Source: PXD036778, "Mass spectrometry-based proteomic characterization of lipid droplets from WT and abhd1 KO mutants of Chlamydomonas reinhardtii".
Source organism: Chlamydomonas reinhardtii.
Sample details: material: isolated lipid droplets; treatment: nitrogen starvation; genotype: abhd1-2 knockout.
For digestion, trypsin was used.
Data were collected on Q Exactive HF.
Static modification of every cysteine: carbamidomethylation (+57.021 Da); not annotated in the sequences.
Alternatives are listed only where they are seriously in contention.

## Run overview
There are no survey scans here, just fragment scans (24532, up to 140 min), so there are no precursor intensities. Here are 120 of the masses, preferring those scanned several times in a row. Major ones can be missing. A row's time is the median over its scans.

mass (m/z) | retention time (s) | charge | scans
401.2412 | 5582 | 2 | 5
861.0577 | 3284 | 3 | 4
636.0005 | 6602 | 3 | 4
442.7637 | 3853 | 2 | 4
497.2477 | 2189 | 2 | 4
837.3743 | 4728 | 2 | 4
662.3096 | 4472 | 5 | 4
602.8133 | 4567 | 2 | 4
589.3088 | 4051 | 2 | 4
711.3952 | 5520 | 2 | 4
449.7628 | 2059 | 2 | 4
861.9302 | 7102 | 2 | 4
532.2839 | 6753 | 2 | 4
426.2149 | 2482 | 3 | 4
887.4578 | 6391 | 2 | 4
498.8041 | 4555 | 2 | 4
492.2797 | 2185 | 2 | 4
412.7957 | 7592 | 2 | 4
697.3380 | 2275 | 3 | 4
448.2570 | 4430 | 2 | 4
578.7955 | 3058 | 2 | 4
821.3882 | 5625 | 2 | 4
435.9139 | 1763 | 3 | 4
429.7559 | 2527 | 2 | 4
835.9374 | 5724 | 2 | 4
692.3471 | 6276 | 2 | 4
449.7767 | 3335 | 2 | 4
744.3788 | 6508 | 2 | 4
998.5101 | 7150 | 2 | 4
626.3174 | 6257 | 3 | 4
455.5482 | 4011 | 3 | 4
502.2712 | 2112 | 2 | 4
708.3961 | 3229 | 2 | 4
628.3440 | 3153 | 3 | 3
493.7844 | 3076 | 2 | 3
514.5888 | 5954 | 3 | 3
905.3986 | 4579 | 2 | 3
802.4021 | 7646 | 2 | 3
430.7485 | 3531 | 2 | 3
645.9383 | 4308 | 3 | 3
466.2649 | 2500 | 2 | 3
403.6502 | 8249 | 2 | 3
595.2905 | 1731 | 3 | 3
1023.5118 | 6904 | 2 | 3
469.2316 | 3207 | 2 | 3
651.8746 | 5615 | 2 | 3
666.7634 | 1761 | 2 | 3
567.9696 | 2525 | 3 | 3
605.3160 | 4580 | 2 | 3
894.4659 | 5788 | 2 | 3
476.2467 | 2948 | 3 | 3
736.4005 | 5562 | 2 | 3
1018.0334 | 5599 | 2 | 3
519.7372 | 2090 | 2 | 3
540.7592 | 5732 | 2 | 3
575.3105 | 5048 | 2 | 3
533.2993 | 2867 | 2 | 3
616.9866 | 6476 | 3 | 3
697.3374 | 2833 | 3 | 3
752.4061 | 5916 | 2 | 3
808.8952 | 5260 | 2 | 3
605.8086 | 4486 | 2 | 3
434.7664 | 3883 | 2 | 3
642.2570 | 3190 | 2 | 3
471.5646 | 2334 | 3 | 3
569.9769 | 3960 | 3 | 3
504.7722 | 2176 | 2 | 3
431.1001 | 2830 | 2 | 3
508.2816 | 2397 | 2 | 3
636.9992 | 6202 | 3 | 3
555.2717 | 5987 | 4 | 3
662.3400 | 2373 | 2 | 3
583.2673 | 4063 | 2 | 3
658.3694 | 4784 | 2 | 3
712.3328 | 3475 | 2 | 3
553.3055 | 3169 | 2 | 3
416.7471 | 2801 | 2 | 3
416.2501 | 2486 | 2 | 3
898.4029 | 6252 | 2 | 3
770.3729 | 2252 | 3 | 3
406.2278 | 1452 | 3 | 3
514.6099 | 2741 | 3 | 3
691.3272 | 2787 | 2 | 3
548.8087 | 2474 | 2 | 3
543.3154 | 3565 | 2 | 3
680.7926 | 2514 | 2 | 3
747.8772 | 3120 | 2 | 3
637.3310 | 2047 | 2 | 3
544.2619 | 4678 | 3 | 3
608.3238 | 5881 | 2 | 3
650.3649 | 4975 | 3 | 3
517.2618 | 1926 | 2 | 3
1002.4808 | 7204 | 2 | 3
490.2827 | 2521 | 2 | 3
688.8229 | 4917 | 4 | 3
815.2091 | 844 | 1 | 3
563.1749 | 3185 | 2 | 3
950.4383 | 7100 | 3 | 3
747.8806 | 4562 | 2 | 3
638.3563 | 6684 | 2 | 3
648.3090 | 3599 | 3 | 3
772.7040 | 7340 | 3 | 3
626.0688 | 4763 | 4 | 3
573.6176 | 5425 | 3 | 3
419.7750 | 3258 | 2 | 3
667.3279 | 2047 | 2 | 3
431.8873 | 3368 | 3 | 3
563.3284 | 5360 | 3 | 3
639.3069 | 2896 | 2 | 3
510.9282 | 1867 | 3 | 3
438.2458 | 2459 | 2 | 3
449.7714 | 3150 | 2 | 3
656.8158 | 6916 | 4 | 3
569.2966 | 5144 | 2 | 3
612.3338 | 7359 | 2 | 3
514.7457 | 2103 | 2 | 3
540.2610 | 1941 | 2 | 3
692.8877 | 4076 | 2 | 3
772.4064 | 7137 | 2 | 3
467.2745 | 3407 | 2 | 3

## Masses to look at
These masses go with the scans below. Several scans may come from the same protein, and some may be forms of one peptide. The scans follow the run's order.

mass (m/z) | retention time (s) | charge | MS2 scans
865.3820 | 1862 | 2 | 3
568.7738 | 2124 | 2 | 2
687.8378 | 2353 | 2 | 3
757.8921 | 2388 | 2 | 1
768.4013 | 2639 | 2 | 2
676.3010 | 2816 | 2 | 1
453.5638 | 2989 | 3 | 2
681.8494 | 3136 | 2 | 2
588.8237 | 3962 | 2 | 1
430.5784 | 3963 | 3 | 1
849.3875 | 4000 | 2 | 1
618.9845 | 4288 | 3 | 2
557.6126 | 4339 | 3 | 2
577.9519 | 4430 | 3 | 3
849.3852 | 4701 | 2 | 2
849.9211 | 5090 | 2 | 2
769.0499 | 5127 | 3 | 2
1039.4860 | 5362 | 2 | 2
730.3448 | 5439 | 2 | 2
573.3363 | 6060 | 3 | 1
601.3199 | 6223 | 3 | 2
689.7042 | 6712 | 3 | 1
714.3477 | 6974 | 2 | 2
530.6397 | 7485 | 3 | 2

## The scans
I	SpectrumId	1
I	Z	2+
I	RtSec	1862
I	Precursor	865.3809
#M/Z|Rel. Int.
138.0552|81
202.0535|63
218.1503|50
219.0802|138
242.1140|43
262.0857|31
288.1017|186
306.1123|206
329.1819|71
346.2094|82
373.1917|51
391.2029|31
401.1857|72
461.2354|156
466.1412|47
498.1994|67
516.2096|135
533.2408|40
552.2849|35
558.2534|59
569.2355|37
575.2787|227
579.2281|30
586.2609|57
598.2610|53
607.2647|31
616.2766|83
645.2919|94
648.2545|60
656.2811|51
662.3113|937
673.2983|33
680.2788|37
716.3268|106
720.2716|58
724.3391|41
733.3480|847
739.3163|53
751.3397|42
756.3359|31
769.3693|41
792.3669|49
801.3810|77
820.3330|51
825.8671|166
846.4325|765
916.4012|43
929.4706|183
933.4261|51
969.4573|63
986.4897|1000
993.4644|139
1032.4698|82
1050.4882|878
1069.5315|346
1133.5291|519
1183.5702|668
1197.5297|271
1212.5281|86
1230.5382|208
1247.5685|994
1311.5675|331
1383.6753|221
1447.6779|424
Assignments: {"662.3113": "y6", "733.3480": "y7", "846.4325": "y8", "1311.5675": "y12", "1197.5297": "y11", "575.2787": "y5", "306.1123": "b3", "288.1017": "b3-H2O", "461.2354": "y4", "219.0802": "b2", "516.2096": "b5-NH3", "716.3268": "y7-NH3", "346.2094": "y3", "401.1857": "b4-H2O", "329.1819": "y3-NH3", "558.2534": "y5-NH3", "373.1917": "int GMLA", "820.3330": "b8-CH4SO", "218.1503": "y2", "466.1412": "int NM(diox)GM", "242.1140": "b3-CH4SO", "533.2408": "b5"}
Likeliest peptide: AM(ox)SLNM(diox)GMLASNDQAK
Probability correct: 0.65
Other candidates: AM(ox)SLNMGM(diox)LASNDQAK - 0.20

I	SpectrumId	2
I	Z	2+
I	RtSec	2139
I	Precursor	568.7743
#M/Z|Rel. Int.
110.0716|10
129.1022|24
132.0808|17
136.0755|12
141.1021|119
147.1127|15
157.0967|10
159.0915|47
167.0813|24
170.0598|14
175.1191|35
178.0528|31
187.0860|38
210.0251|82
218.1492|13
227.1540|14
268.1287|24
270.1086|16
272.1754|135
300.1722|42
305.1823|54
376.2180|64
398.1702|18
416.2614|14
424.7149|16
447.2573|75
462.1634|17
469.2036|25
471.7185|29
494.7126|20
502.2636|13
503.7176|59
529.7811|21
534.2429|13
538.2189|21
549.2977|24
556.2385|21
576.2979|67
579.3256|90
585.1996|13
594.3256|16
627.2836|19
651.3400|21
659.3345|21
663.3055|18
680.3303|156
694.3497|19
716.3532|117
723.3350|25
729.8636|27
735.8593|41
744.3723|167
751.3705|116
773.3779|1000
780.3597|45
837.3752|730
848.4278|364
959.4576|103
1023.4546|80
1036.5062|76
Assignments: {"773.3779": "y9-CH4SO", "837.3752": "y9", "272.1754": "a2", "716.3532": "y8-CH4SO", "959.4576": "y10-CH4SO", "1023.4546": "y10", "447.2573": "y5", "576.2979": "y6", "376.2180": "y4", "503.7176": "y10-NH3++", "305.1823": "y3", "159.0915": "immonium W", "780.3597": "y8", "300.1722": "b2", "723.3350": "y7", "129.1022": "y1-H2O", "659.3345": "y7-CH4SO", "147.1127": "y1", "218.1492": "y2"}
Likeliest peptide: LWGGM(ox)EAASAK
Probability correct: 0.99
Other candidates: n/a

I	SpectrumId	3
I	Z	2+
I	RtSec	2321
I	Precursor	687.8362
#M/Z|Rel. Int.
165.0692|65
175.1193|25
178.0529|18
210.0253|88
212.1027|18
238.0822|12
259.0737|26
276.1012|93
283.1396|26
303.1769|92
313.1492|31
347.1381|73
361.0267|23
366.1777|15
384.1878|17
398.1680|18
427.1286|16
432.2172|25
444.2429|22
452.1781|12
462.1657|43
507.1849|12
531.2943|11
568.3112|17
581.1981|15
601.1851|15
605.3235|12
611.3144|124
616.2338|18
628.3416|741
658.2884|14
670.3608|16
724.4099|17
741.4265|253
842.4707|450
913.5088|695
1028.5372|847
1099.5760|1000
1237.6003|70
Assignments: {"1099.5760": "y10", "1028.5372": "y9", "628.3416": "y5", "913.5088": "y8", "842.4707": "y7", "741.4265": "y6", "611.3144": "y5-NH3", "276.1012": "b2", "303.1769": "y2", "347.1381": "b3", "462.1657": "b4", "283.1396": "b3-CH4SO", "259.0737": "b2-NH3", "432.2172": "y3", "175.1193": "y1", "616.2338": "b6-H2O", "398.1680": "b4-CH4SO", "212.1027": "b2-CH4SO", "531.2943": "y4"}
Likeliest peptide: M(ox)QADATLPVEQR
Probability correct: 0.99
Other candidates: n/a

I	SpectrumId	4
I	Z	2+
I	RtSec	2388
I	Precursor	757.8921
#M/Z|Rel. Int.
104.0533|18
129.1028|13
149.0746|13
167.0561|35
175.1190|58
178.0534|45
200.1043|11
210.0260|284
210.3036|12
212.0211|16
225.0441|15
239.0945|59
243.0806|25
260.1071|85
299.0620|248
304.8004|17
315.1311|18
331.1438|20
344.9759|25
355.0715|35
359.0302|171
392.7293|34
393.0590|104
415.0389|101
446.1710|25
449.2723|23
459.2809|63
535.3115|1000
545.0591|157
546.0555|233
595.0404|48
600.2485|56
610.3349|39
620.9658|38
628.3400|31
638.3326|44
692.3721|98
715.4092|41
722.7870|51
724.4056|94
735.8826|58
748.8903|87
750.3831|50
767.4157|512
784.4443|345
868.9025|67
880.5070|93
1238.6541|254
Assignments: {"535.3115": "y9++", "767.4157": "y6-NH3", "784.4443": "y6", "1238.6541": "y11-NH3", "692.3721": "y12++", "880.5070": "y7-NH3", "748.8903": "prec-H2O++", "260.1071": "b2", "459.2809": "y3", "175.1190": "y1", "600.2485": "b6-H2O", "610.3349": "int PVEQR", "392.7293": "y6++", "628.3400": "y11++", "446.1710": "b4", "243.0806": "b2-NH3", "449.2723": "y7++", "331.1438": "b3", "104.0533": "immonium M", "315.1311": "int QAD", "200.1043": "int QA"}
Likeliest peptide: MQADATLPVEQRR
Probability correct: 0.99
Other candidates: n/a

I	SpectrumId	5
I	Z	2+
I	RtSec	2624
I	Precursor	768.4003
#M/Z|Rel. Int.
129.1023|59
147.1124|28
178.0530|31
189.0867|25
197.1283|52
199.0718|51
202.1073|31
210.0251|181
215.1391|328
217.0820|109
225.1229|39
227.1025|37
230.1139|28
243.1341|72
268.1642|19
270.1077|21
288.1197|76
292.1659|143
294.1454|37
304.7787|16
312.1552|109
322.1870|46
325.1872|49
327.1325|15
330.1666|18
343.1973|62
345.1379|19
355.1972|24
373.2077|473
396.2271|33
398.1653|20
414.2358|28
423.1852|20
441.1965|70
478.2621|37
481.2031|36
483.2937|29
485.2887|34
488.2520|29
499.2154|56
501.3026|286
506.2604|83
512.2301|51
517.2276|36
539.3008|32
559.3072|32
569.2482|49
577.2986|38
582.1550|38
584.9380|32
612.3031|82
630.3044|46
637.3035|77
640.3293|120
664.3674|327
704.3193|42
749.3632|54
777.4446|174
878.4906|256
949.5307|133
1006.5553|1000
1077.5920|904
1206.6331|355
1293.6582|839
Assignments: {"1006.5553": "y9", "1077.5920": "y10", "1293.6582": "y12", "373.2077": "y3", "1206.6331": "y11", "215.1391": "a2", "664.3674": "y5", "501.3026": "y4", "878.4906": "y7", "777.4446": "y6", "292.1659": "int YK", "949.5307": "y8", "217.0820": "int SE", "312.1552": "b3-H2O", "288.1197": "int SEA", "243.1341": "b2", "441.1965": "b4-H2O", "343.1973": "int GATL", "129.1023": "y1-H2O", "199.0718": "int SE-H2O", "512.2301": "b5-H2O", "569.2482": "b6-H2O", "225.1229": "b2-H2O", "227.1025": "int PE", "539.3008": "y10++", "483.2937": "y4-H2O", "230.1139": "int GAT", "147.1124": "y1", "189.0867": "int SE-CO", "355.1972": "y3-H2O", "270.1077": "int SEA-H2O", "345.1379": "int SEAG", "330.1666": "b3"}
Likeliest peptide: EISEAGATLYKPEK
Probability correct: 0.99
Other candidates: n/a

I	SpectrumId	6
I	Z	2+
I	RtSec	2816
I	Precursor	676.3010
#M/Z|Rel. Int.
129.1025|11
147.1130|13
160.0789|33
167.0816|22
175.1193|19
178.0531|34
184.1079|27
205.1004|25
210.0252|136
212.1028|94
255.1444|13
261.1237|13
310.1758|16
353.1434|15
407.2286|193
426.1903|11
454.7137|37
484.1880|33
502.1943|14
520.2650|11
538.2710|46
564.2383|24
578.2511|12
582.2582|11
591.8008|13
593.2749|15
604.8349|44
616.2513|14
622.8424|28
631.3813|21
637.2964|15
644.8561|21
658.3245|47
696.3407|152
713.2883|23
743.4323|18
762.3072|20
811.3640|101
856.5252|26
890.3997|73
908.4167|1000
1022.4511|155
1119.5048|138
Assignments: {"908.4167": "y8", "407.2286": "y3", "1022.4511": "y9", "696.3407": "y6", "1119.5048": "y10", "811.3640": "y7", "212.1028": "int PN", "890.3997": "y8-H2O", "538.2710": "y4", "454.7137": "y8++", "184.1079": "int PN-CO", "205.1004": "a2", "713.2883": "b7", "310.1758": "y2", "502.1943": "int PDGTM", "261.1237": "int PY", "147.1130": "y1", "129.1025": "y1-H2O"}
Likeliest peptide: MTPNPDGTMPYK
Probability correct: 0.90
Other candidates: n/a

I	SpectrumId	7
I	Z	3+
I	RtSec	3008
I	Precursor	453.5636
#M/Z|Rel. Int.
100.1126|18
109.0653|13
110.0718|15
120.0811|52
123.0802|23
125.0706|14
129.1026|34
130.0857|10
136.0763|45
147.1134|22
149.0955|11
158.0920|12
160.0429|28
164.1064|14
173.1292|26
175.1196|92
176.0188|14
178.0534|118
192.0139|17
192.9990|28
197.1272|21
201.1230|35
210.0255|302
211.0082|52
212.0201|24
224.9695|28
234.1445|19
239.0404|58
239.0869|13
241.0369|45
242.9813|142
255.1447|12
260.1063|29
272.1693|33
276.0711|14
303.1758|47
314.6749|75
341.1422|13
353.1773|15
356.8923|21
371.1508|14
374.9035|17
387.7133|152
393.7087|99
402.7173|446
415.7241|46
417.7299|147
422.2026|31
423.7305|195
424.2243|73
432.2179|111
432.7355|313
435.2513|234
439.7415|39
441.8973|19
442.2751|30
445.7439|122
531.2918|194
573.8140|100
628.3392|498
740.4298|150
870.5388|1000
Relative to scan 3, this peptide measures about 15.99 Da lighter. The peaks in common include scan 3's y1, y2, y3, y4 and y5. Moved by the same mass: scan 3's b2 to 260.1063.
Assignments: {"628.3392": "y5", "531.2918": "y4", "432.2179": "y3", "175.1196": "y1", "314.6749": "y5++", "303.1758": "y2", "260.1063": "b2", "158.0920": "y1-NH3"}
Likeliest peptide: MQADATLPVEQR
Probability correct: 0.99
Other candidates: n/a

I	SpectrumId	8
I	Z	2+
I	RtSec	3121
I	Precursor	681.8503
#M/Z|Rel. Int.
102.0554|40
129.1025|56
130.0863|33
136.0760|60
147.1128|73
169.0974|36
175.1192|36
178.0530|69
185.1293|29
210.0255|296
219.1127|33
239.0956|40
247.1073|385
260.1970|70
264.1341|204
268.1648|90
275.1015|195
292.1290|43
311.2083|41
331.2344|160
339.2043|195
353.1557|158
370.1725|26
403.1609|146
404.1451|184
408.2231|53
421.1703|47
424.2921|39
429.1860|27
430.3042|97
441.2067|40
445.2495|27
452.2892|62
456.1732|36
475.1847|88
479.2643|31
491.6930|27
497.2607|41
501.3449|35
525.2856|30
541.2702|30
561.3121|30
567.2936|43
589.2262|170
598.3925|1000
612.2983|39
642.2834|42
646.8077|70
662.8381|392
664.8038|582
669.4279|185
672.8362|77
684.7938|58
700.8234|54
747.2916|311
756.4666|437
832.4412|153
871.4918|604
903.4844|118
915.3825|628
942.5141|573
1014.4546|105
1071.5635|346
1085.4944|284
Assignments: {"598.3925": "y6", "915.3825": "b9-H2O", "871.4918": "y9", "942.5141": "y10", "756.4666": "y8", "1071.5635": "y11", "747.2916": "b7-H2O", "1085.4944": "b11-H2O", "264.1341": "a2", "339.2043": "int APAV", "275.1015": "b2-NH3", "669.4279": "y7", "404.1451": "b3-NH3", "589.2262": "b5-H2O", "331.2344": "y3", "403.1609": "b3-H2O", "1014.4546": "b10-H2O", "430.3042": "y4", "268.1648": "int PAV", "475.1847": "b4-NH3", "672.8362": "prec-H2O++", "147.1128": "y1", "260.1970": "y2", "452.2892": "int PAVAL", "136.0760": "immonium Y", "129.1025": "y1-H2O", "421.1703": "b3", "292.1290": "b2", "102.0554": "immonium E", "169.0974": "int AP", "501.3449": "y5", "130.0863": "y1-NH3", "185.1293": "int AL"}
Likeliest peptide: QYEADSAPAVALK
Probability correct: 0.99
Other candidates: n/a

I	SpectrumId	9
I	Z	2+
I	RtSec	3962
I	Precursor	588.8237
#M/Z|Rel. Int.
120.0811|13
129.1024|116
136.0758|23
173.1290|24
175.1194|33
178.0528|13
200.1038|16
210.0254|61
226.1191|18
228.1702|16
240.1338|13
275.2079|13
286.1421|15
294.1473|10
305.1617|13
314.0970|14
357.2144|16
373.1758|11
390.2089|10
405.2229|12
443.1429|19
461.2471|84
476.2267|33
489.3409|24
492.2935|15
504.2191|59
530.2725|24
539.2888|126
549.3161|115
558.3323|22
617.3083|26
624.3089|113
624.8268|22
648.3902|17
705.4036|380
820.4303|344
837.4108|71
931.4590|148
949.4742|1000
Assignments: {"949.4742": "y9", "705.4036": "y7", "820.4303": "y8", "931.4590": "y9-H2O", "539.2888": "y10++", "549.3161": "y5", "175.1194": "y1", "648.3902": "y6", "228.1702": "b2", "357.2144": "b3", "492.2935": "y4", "305.1617": "y2-NH3", "120.0811": "immonium F"}
Likeliest peptide: VKEDGVGGLFR
Probability correct: 0.99
Other candidates: n/a

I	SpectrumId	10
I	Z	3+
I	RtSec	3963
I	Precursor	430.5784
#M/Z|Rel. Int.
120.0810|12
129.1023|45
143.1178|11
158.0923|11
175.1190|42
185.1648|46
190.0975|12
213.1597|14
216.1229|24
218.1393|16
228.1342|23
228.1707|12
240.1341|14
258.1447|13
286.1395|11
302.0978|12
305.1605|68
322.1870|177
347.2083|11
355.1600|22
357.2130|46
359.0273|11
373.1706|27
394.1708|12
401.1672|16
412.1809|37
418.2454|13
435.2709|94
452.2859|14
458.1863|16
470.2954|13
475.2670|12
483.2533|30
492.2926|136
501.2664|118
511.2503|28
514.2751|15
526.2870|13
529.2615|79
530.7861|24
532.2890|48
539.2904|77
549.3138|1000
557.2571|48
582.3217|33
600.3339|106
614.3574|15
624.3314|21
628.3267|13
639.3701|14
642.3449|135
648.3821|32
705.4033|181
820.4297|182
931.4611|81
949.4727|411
Against scan 9, the neutral mass is about 113.08 Da heavier. Recurring here: scan 9's y1, y4, y5, y6, y7, y8, y9 and y10++. Shifted by that mass: that scan's b3 to 470.2954 (b4 here).
Assignments: {"549.3138": "y5", "949.4727": "y9", "820.4297": "y8", "705.4033": "y7", "322.1870": "y2", "492.2926": "y4", "642.3449": "b6", "435.2709": "y3", "931.4611": "y9-H2O", "539.2904": "y10++", "305.1605": "y2-NH3", "532.2890": "y5-NH3", "185.1648": "a2", "357.2130": "int VKE", "175.1190": "y1", "648.3821": "y6", "373.1706": "int KED", "228.1342": "int GGL", "355.1600": "int KED-H2O", "624.3314": "b6-H2O", "401.1672": "int EDGV", "218.1393": "y3++", "240.1341": "int KE-H2O", "213.1597": "b2", "452.2859": "b4-H2O", "258.1447": "int KE", "418.2454": "y3-NH3", "470.2954": "b4", "120.0810": "immonium F", "475.2670": "y4-NH3", "302.0978": "int EDG", "228.1707": "int VK", "158.0923": "y1-NH3"}
Likeliest peptide: IVKEDGVGGLFR
Probability correct: 0.99
Other candidates: n/a

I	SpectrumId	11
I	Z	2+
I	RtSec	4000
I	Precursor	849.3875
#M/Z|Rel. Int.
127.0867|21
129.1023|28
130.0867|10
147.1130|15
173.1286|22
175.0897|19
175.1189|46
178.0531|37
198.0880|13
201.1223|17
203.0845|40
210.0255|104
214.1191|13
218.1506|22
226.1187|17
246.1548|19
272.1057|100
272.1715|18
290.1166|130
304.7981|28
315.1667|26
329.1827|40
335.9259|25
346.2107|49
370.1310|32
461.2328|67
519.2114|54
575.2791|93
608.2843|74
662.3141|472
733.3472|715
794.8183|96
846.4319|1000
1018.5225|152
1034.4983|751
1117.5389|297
Assignments: {"846.4319": "y8", "1034.4983": "y10", "733.3472": "y7", "662.3141": "y6", "1117.5389": "y11-CH4SO", "290.1166": "b3", "272.1057": "b3-H2O", "575.2791": "y5", "461.2328": "y4", "346.2107": "y3", "203.0845": "b2", "329.1827": "y3-NH3", "129.1023": "y1-H2O", "315.1667": "int SLN", "218.1506": "y2", "175.0897": "a2", "201.1223": "y2-NH3", "147.1130": "y1", "130.0867": "y1-NH3"}
Likeliest peptide: AMSLNM(ox)GMLASNDQAK
Probability correct: 0.99
Other candidates: n/a

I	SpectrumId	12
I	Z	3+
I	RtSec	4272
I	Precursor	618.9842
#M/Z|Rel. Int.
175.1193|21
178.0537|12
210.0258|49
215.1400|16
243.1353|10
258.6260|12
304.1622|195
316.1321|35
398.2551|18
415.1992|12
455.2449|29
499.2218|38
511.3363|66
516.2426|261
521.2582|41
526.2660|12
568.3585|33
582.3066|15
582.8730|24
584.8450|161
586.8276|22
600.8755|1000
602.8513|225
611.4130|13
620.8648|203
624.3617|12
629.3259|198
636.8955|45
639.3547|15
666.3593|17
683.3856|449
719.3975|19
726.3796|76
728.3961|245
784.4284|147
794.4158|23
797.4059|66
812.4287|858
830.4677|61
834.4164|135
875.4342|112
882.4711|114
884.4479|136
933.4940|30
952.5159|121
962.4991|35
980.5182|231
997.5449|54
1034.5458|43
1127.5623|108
Assignments: {"812.4287": "b7", "683.3856": "b6", "516.2426": "y4", "728.3961": "y6", "980.5182": "b9", "629.3259": "y5", "304.1622": "y2", "784.4284": "a7", "882.4711": "y8-CH4SO", "875.4342": "y7", "1127.5623": "b10", "511.3363": "b4", "316.1321": "int PAM(ox)", "568.3585": "b5", "455.2449": "b8++", "794.4158": "b7-H2O", "175.1193": "y1", "398.2551": "b3", "666.3593": "b6-NH3", "415.1992": "int PAM(ox)V", "258.6260": "y4++"}
Likeliest peptide: RQILGDEPAM(ox)VLPDER
Probability correct: 0.99
Other candidates: n/a

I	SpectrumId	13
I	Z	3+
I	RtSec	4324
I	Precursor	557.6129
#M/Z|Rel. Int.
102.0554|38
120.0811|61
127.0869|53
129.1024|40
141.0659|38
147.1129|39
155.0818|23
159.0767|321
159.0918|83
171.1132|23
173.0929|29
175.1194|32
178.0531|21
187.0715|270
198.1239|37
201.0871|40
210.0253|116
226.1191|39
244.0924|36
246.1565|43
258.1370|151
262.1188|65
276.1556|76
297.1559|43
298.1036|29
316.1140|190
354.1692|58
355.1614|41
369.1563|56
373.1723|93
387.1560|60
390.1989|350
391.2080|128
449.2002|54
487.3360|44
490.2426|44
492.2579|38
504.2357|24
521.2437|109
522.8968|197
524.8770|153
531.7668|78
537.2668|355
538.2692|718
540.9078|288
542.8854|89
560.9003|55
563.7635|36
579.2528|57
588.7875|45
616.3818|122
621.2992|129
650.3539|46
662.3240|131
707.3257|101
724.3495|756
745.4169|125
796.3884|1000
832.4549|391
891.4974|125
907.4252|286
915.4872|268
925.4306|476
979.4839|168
Assignments: {"832.4549": "y7", "915.4872": "y8-CH4SO", "979.4839": "y8", "745.4169": "y6", "616.3818": "y5", "531.7668": "y9-CH4SO++", "120.0811": "immonium F", "490.2426": "y8++", "487.3360": "y4", "246.1565": "y2", "102.0554": "immonium E", "563.7635": "y9++", "175.1194": "y1", "171.1132": "b2"}
Likeliest peptide: LGIFNM(ox)M(ox)SEELKAR
Probability correct: 0.90
Other candidates: n/a

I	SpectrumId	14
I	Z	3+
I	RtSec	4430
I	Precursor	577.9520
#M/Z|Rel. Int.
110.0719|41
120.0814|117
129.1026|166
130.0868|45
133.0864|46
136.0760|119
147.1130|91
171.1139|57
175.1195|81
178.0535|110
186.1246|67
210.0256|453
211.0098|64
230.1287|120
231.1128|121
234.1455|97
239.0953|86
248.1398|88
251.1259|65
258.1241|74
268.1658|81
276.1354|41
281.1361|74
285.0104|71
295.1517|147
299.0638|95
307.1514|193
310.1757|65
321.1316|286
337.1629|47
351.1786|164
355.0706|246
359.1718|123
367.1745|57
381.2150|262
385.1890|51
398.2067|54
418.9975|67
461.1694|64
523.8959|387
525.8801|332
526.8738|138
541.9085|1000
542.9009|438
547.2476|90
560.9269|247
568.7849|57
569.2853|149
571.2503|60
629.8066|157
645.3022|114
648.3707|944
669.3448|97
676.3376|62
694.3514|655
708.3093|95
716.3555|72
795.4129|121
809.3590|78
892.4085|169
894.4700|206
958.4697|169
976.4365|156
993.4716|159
Assignments: {"648.3707": "y6", "381.2150": "y3", "894.4700": "y8-CH4SO", "958.4697": "y8", "129.1026": "y1-H2O", "629.8066": "y11++", "359.1718": "b3-H2O", "795.4129": "y7", "136.0760": "immonium Y", "120.0814": "immonium F", "234.1455": "y2", "669.3448": "y12-H2O++", "147.1130": "y1", "248.1398": "a2", "268.1658": "int PGI", "258.1241": "b2-H2O", "571.2503": "b5-H2O", "398.2067": "y7++", "130.0868": "y1-NH3", "276.1354": "b2"}
Likeliest peptide: QFTPDGKYM(ox)PGIFSK
Probability correct: 0.99
Other candidates: n/a

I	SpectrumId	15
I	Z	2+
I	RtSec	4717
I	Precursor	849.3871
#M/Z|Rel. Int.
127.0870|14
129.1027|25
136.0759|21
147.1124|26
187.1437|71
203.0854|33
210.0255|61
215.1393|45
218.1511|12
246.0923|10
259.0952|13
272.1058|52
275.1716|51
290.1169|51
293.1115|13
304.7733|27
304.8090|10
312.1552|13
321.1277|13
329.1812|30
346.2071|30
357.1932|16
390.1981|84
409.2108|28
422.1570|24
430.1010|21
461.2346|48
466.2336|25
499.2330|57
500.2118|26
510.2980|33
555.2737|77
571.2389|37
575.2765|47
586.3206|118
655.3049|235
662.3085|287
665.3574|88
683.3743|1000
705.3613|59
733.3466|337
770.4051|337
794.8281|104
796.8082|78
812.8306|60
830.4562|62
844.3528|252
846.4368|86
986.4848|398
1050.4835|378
The same precursor as scan 11, but 12 min later. A modification may sit on another residue here, which would move the fragments between the two sites. Recurring here: that scan's y1, y2, y3, y4, y5, y6, y7 and y8.
Assignments: {"986.4848": "y10-CH4SO", "1050.4835": "y10", "733.3466": "y7", "662.3085": "y6", "846.4368": "y8", "499.2330": "b5-H2O", "272.1058": "b3-H2O", "290.1169": "b3", "461.2346": "y4", "575.2765": "y5", "203.0854": "b2", "329.1812": "y3-NH3", "346.2071": "y3", "147.1124": "y1", "500.2118": "b5-NH3", "129.1027": "y1-H2O", "218.1511": "y2"}
Likeliest peptide: AMSLNMGM(ox)LASNDQAK
Probability correct: 0.98
Other candidates: n/a

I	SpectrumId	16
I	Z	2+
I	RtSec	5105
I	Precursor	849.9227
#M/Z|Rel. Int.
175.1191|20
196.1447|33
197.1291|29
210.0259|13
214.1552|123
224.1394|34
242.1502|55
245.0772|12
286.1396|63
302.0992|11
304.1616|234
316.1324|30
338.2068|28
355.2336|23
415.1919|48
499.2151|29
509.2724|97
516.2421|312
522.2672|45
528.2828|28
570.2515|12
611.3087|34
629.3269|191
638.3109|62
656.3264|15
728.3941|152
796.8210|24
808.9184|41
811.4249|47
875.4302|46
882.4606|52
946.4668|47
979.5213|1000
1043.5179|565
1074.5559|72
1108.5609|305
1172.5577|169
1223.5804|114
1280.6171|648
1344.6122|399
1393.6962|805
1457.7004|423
Against scan 12, the neutral mass is about 156.10 Da lighter. Recurring here: that scan's y1, y2, y4, y5, y6 and y7. Shifted by that mass: scan 12's b3 to 242.1502 (b2 here), b4 to 355.2336 (b3 here), b7 to 656.3264 (b6 here).
Assignments: {"979.5213": "y9-CH4SO", "1393.6962": "y13-CH4SO", "1280.6171": "y12-CH4SO", "1043.5179": "y9", "1457.7004": "y13", "1344.6122": "y12", "516.2421": "y4", "1108.5609": "y10-CH4SO", "304.1616": "y2", "629.3269": "y5", "1172.5577": "y10", "728.3941": "y6", "214.1552": "a2", "509.2724": "b5-H2O", "286.1396": "int LGD", "638.3109": "b6-H2O", "242.1502": "b2", "946.4668": "y8", "875.4302": "y7", "522.2672": "y9++", "224.1394": "b2-H2O", "316.1324": "int PAM(ox)", "499.2151": "y4-NH3", "338.2068": "b3-NH3", "528.2828": "int PAM(ox)VL", "355.2336": "b3", "175.1191": "y1", "656.3264": "b6", "245.0772": "int DE", "302.0992": "int GDE"}
Likeliest peptide: QILGDEPAM(ox)VLPDER
Probability correct: 0.99
Other candidates: n/a

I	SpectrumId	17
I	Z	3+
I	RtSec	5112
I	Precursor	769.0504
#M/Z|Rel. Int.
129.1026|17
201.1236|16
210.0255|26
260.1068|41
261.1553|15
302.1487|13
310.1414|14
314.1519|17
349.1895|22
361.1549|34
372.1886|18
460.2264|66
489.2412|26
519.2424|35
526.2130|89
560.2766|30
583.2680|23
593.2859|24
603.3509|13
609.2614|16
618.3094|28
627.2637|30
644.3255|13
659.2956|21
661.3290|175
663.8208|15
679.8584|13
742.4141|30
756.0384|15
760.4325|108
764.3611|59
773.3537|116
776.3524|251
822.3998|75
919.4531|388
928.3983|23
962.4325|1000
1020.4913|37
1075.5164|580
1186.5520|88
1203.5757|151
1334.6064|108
Assignments: {"919.4531": "y8", "773.3537": "y14++", "760.4325": "b7", "526.2130": "int PPDTD", "822.3998": "y7", "460.2264": "y8++", "764.3611": "y14-H2O++", "1020.4913": "y9", "519.2424": "y4", "742.4141": "b7-H2O", "627.2637": "int PPDTDT", "618.3094": "y5", "372.1886": "y3-H2O", "129.1026": "y1-H2O", "261.1553": "y2", "310.1414": "int PPD", "302.1487": "int PGF"}
Likeliest peptide: VKVSFAQPPDTDTPGFVEENK
Probability correct: 0.90
Other candidates: n/a

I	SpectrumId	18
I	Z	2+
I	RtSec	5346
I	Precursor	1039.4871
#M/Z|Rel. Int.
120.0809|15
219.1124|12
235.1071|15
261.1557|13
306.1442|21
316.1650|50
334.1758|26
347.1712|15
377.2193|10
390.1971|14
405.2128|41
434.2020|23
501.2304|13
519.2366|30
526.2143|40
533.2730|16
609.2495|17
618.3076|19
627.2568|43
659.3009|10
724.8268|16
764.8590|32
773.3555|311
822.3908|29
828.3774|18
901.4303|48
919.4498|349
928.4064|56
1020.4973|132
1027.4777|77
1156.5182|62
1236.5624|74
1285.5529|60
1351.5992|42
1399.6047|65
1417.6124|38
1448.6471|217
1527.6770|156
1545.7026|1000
Against scan 17, the neutral mass is about 227.17 Da lighter. The peaks in common include scan 17's y2, y4, y5, y7, y8, y9 and y14++. Shifted by that mass: scan 17's b7 to 533.2730 (b5 here).
Assignments: {"1545.7026": "y14", "919.4498": "y8", "773.3555": "y14++", "1448.6471": "y13", "1020.4973": "y9", "1236.5624": "y11", "316.1650": "b3-H2O", "901.4303": "y8-H2O", "627.2568": "int PPDTDT", "1351.5992": "y12", "405.2128": "b4", "526.2143": "int PPDTD", "519.2366": "y4", "822.3908": "y7", "334.1758": "b3", "434.2020": "int SFAQ", "306.1442": "int SFA", "618.3076": "y5", "828.3774": "y15-H2O++", "533.2730": "b5", "724.8268": "y13++", "120.0809": "immonium F", "235.1071": "int SF", "347.1712": "int FAQ", "390.1971": "y3", "501.2304": "y4-H2O", "261.1557": "y2", "219.1124": "int FA", "659.3009": "int PGFVEE", "377.2193": "a4"}
Likeliest peptide: VSFAQPPDTDTPGFVEENK
Probability correct: 0.99
Other candidates: n/a

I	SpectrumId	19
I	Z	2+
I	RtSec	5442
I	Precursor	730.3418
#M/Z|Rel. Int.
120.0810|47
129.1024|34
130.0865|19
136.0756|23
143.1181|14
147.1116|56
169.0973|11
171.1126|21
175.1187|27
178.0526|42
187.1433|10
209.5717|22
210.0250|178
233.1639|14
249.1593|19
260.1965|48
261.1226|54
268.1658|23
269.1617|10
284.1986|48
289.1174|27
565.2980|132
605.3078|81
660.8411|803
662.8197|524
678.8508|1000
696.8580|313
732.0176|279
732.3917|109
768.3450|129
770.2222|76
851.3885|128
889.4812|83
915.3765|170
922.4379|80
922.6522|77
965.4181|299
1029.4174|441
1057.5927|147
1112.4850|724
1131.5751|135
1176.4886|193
Assignments: {"1112.4850": "y9-CH4SO", "1029.4174": "y8", "965.4181": "y8-CH4SO", "1176.4886": "y9", "915.3765": "y7", "768.3450": "y6", "605.3078": "y5", "147.1116": "y1", "260.1965": "y2", "284.1986": "b3", "120.0810": "immonium F", "129.1024": "y1-H2O", "171.1126": "b2", "130.0865": "y1-NH3", "143.1181": "a2"}
Likeliest peptide: LGIFNM(ox)M(diox)SEELK
Probability correct: 0.90
Other candidates: n/a

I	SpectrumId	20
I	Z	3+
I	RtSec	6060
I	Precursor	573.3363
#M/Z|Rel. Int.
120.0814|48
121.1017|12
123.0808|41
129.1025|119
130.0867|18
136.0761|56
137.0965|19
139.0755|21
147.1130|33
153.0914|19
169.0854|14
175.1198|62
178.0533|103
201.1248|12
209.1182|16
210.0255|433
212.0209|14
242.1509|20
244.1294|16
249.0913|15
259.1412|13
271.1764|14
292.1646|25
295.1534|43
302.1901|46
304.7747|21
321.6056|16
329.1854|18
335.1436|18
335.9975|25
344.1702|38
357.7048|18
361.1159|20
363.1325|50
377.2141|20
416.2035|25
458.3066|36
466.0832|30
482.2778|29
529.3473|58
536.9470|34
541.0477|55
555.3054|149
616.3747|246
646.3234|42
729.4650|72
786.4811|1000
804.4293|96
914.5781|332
Assignments: {"786.4811": "y8", "914.5781": "y9", "616.3747": "y6", "804.4293": "b8", "729.4650": "y7", "175.1198": "y1", "529.3473": "y5", "136.0761": "immonium Y", "458.3066": "y4", "292.1646": "int YK", "242.1509": "int GAL", "244.1294": "b2", "271.1764": "y2-NH3", "201.1248": "int LS"}
Likeliest peptide: KDGVGALYKGLSAGLLR
Probability correct: 0.99
Other candidates: n/a

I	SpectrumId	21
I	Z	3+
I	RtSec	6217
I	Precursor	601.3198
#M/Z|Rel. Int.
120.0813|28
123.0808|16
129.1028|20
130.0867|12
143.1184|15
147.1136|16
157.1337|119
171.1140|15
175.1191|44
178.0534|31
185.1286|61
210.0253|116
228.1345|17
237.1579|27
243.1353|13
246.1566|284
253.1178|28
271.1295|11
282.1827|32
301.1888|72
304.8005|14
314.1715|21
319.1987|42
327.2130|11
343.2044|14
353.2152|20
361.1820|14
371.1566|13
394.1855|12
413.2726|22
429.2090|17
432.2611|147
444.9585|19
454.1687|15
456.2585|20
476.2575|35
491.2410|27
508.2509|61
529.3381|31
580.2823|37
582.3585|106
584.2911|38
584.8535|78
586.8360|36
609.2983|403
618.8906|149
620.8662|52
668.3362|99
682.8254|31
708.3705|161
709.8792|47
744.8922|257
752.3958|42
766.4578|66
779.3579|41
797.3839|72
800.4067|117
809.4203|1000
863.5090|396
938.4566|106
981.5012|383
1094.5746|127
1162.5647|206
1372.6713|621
Assignments: {"809.4203": "y14++", "609.2983": "y5", "981.5012": "b9", "246.1566": "y2", "744.8922": "y13++", "1162.5647": "y10", "708.3705": "y6", "1094.5746": "b10", "157.1337": "a2", "800.4067": "y14-H2O++", "508.2509": "y4", "185.1286": "b2", "175.1191": "y1", "120.0813": "immonium F", "314.1715": "b3", "456.2585": "int EAVR", "143.1184": "int AV-CO", "171.1140": "int AV", "361.1820": "y3", "243.1353": "int LE", "327.2130": "int AVR"}
Likeliest peptide: ALEAVRPDELVTFDAR
Probability correct: 0.99
Other candidates: n/a

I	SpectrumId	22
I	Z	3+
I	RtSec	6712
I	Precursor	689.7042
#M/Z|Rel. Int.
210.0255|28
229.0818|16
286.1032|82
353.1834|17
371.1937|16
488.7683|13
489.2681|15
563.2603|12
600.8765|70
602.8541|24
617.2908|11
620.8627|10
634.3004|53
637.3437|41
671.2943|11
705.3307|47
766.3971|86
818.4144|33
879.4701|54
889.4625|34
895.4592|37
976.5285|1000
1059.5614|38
Assignments: {"766.3971": "y16++", "634.3004": "y5", "705.3307": "y6", "1059.5614": "y10", "895.4592": "b10", "889.4625": "y8", "818.4144": "y7", "563.2603": "y4"}
Likeliest peptide: HALITGGSTGIGLALAAECVR
Probability correct: 0.90
Other candidates: n/a

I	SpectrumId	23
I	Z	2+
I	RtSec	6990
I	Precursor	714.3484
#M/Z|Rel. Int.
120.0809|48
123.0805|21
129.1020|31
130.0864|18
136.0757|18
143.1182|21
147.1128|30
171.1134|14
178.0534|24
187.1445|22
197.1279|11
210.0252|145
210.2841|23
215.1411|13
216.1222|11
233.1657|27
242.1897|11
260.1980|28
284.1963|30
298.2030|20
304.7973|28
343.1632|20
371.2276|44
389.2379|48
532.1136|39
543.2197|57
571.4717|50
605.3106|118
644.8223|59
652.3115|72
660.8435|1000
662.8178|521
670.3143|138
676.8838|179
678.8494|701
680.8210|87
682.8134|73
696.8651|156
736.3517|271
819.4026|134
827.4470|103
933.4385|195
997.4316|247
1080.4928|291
Against scan 19, the neutral mass is about 31.99 Da lighter. Recurring here: scan 19's b2, b3, y1, y2 and y5. Shifted by that mass: scan 19's y6 to 736.3517, y8 to 997.4316.
Assignments: {"736.3517": "y6", "997.4316": "y8", "933.4385": "y8-CH4SO", "605.3106": "y5", "389.2379": "y3", "120.0809": "immonium F", "371.2276": "y3-H2O", "129.1020": "y1-H2O", "147.1128": "y1", "284.1963": "b3", "260.1980": "y2", "143.1182": "a2", "130.0864": "y1-NH3", "171.1134": "b2"}
Likeliest peptide: LGIFNM(ox)MSEELK
Probability correct: 0.95
Other candidates: n/a

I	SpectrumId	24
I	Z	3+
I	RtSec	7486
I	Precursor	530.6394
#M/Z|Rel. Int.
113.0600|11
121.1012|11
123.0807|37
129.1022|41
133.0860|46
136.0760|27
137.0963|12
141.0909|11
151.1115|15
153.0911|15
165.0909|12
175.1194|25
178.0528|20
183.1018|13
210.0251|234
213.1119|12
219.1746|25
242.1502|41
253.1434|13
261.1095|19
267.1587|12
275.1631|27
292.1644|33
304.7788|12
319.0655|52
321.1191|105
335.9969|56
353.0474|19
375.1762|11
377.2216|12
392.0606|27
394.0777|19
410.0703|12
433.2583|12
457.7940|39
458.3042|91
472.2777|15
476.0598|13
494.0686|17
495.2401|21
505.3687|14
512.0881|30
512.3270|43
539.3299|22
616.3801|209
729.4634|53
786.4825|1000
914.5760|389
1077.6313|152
Against scan 20, the neutral mass is about 128.09 Da lighter. Recurring here: scan 20's y1, y4, y6, y7, y8 and y9.
Assignments: {"786.4825": "y8", "914.5760": "y9", "616.3801": "y6", "1077.6313": "y10", "458.3042": "y4", "729.4634": "y7", "512.3270": "y5-NH3", "242.1502": "int GAL", "457.7940": "y9++", "292.1644": "int YK", "136.0760": "immonium Y", "175.1194": "y1", "539.3299": "y10++"}
Likeliest peptide: DGVGALYKGLSAGLLR
Probability correct: 0.90
Other candidates: n/a

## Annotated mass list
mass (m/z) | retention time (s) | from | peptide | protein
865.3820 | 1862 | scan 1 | AM(ox)SLNM(diox)GMLASNDQAK (site uncertain) | Mitochondrial substrate carrier protein (A0A2K3CVN0)
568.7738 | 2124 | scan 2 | LWGGM(ox)EAASAK | 3-dehydrosphinganine reductase (A0A2K3CP34)
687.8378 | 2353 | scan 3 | M(ox)QADATLPVEQR | Mitochondrial substrate carrier protein (A0A2K3CVN0)
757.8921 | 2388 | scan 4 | MQADATLPVEQRR | Mitochondrial substrate carrier protein (A0A2K3CVN0)
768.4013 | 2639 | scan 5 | EISEAGATLYKPEK | 3-dehydrosphinganine reductase (A0A2K3CP34)
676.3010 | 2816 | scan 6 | MTPNPDGTMPYK | Mitochondrial substrate carrier protein (A0A2K3CVN0)
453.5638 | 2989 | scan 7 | MQADATLPVEQR | Mitochondrial substrate carrier protein (A0A2K3CVN0)
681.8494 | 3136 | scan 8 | QYEADSAPAVALK | PSAF
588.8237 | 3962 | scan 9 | VKEDGVGGLFR | Mitochondrial substrate carrier protein (A0A2K3CVN0)
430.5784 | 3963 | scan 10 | IVKEDGVGGLFR | Mitochondrial substrate carrier protein (A0A2K3CVN0)
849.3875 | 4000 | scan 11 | AMSLNM(ox)GMLASNDQAK | Mitochondrial substrate carrier protein (A0A2K3CVN0)
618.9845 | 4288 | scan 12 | RQILGDEPAM(ox)VLPDER | Mitochondrial NADH:ubiquinone oxidoreductase 13 kDa subunit (Q6QIV9)
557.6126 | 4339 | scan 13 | LGIFNM(ox)M(ox)SEELKAR | Mitochondrial substrate carrier protein (A0A2K3CVN0)
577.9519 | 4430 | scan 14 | QFTPDGKYM(ox)PGIFSK | Mitochondrial NADH:ubiquinone oxidoreductase 13 kDa subunit (Q6QIV9)
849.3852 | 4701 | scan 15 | AMSLNMGM(ox)LASNDQAK | Mitochondrial substrate carrier protein (A0A2K3CVN0)
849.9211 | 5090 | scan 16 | QILGDEPAM(ox)VLPDER | Mitochondrial NADH:ubiquinone oxidoreductase 13 kDa subunit (Q6QIV9)
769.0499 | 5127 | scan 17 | VKVSFAQPPDTDTPGFVEENK | 3-dehydrosphinganine reductase (A0A2K3CP34)
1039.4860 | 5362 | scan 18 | VSFAQPPDTDTPGFVEENK | 3-dehydrosphinganine reductase (A0A2K3CP34)
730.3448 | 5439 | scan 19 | LGIFNM(ox)M(diox)SEELK | Mitochondrial substrate carrier protein (A0A2K3CVN0)
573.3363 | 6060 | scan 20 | KDGVGALYKGLSAGLLR | Mitochondrial substrate carrier protein (A0A2K3CVN0)
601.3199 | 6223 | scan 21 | ALEAVRPDELVTFDAR | N-acetylglucosaminylphosphatidylinositol deacetylase (A0A2K3DQW6)
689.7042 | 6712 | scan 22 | HALITGGSTGIGLALAAECVR | 3-dehydrosphinganine reductase (A0A2K3CP34)
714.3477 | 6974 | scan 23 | LGIFNM(ox)MSEELK | Mitochondrial substrate carrier protein (A0A2K3CVN0)
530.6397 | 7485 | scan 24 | DGVGALYKGLSAGLLR | Mitochondrial substrate carrier protein (A0A2K3CVN0)

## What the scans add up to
- Scans 1, 3, 4, 6, 7, 9, 10, 11, 13, 15, 19, 20, 23 and 24: 10 peptides of Mitochondrial substrate carrier protein (CHLRE_16g672650v5, A0A2K3CVN0). These scans cover residues 35-51, 60-73, 109-121, 133-144, 153-168 and 212-223 of its 275 residues.
- Scans 2, 5, 17, 18 and 22: 5 peptides of 3-dehydrosphinganine reductase (CHLRE_17g702750v5, A0A2K3CP34). These scans cover residues 12-32, 188-208, 216-229 and 306-316 of its 340 residues.
- Scans 12, 14 and 16: 3 peptides of Mitochondrial NADH:ubiquinone oxidoreductase 13 kDa subunit (CHLRE_03g204650v5, Q6QIV9). These scans cover residues 38-52 and 124-139 of its 142 residues.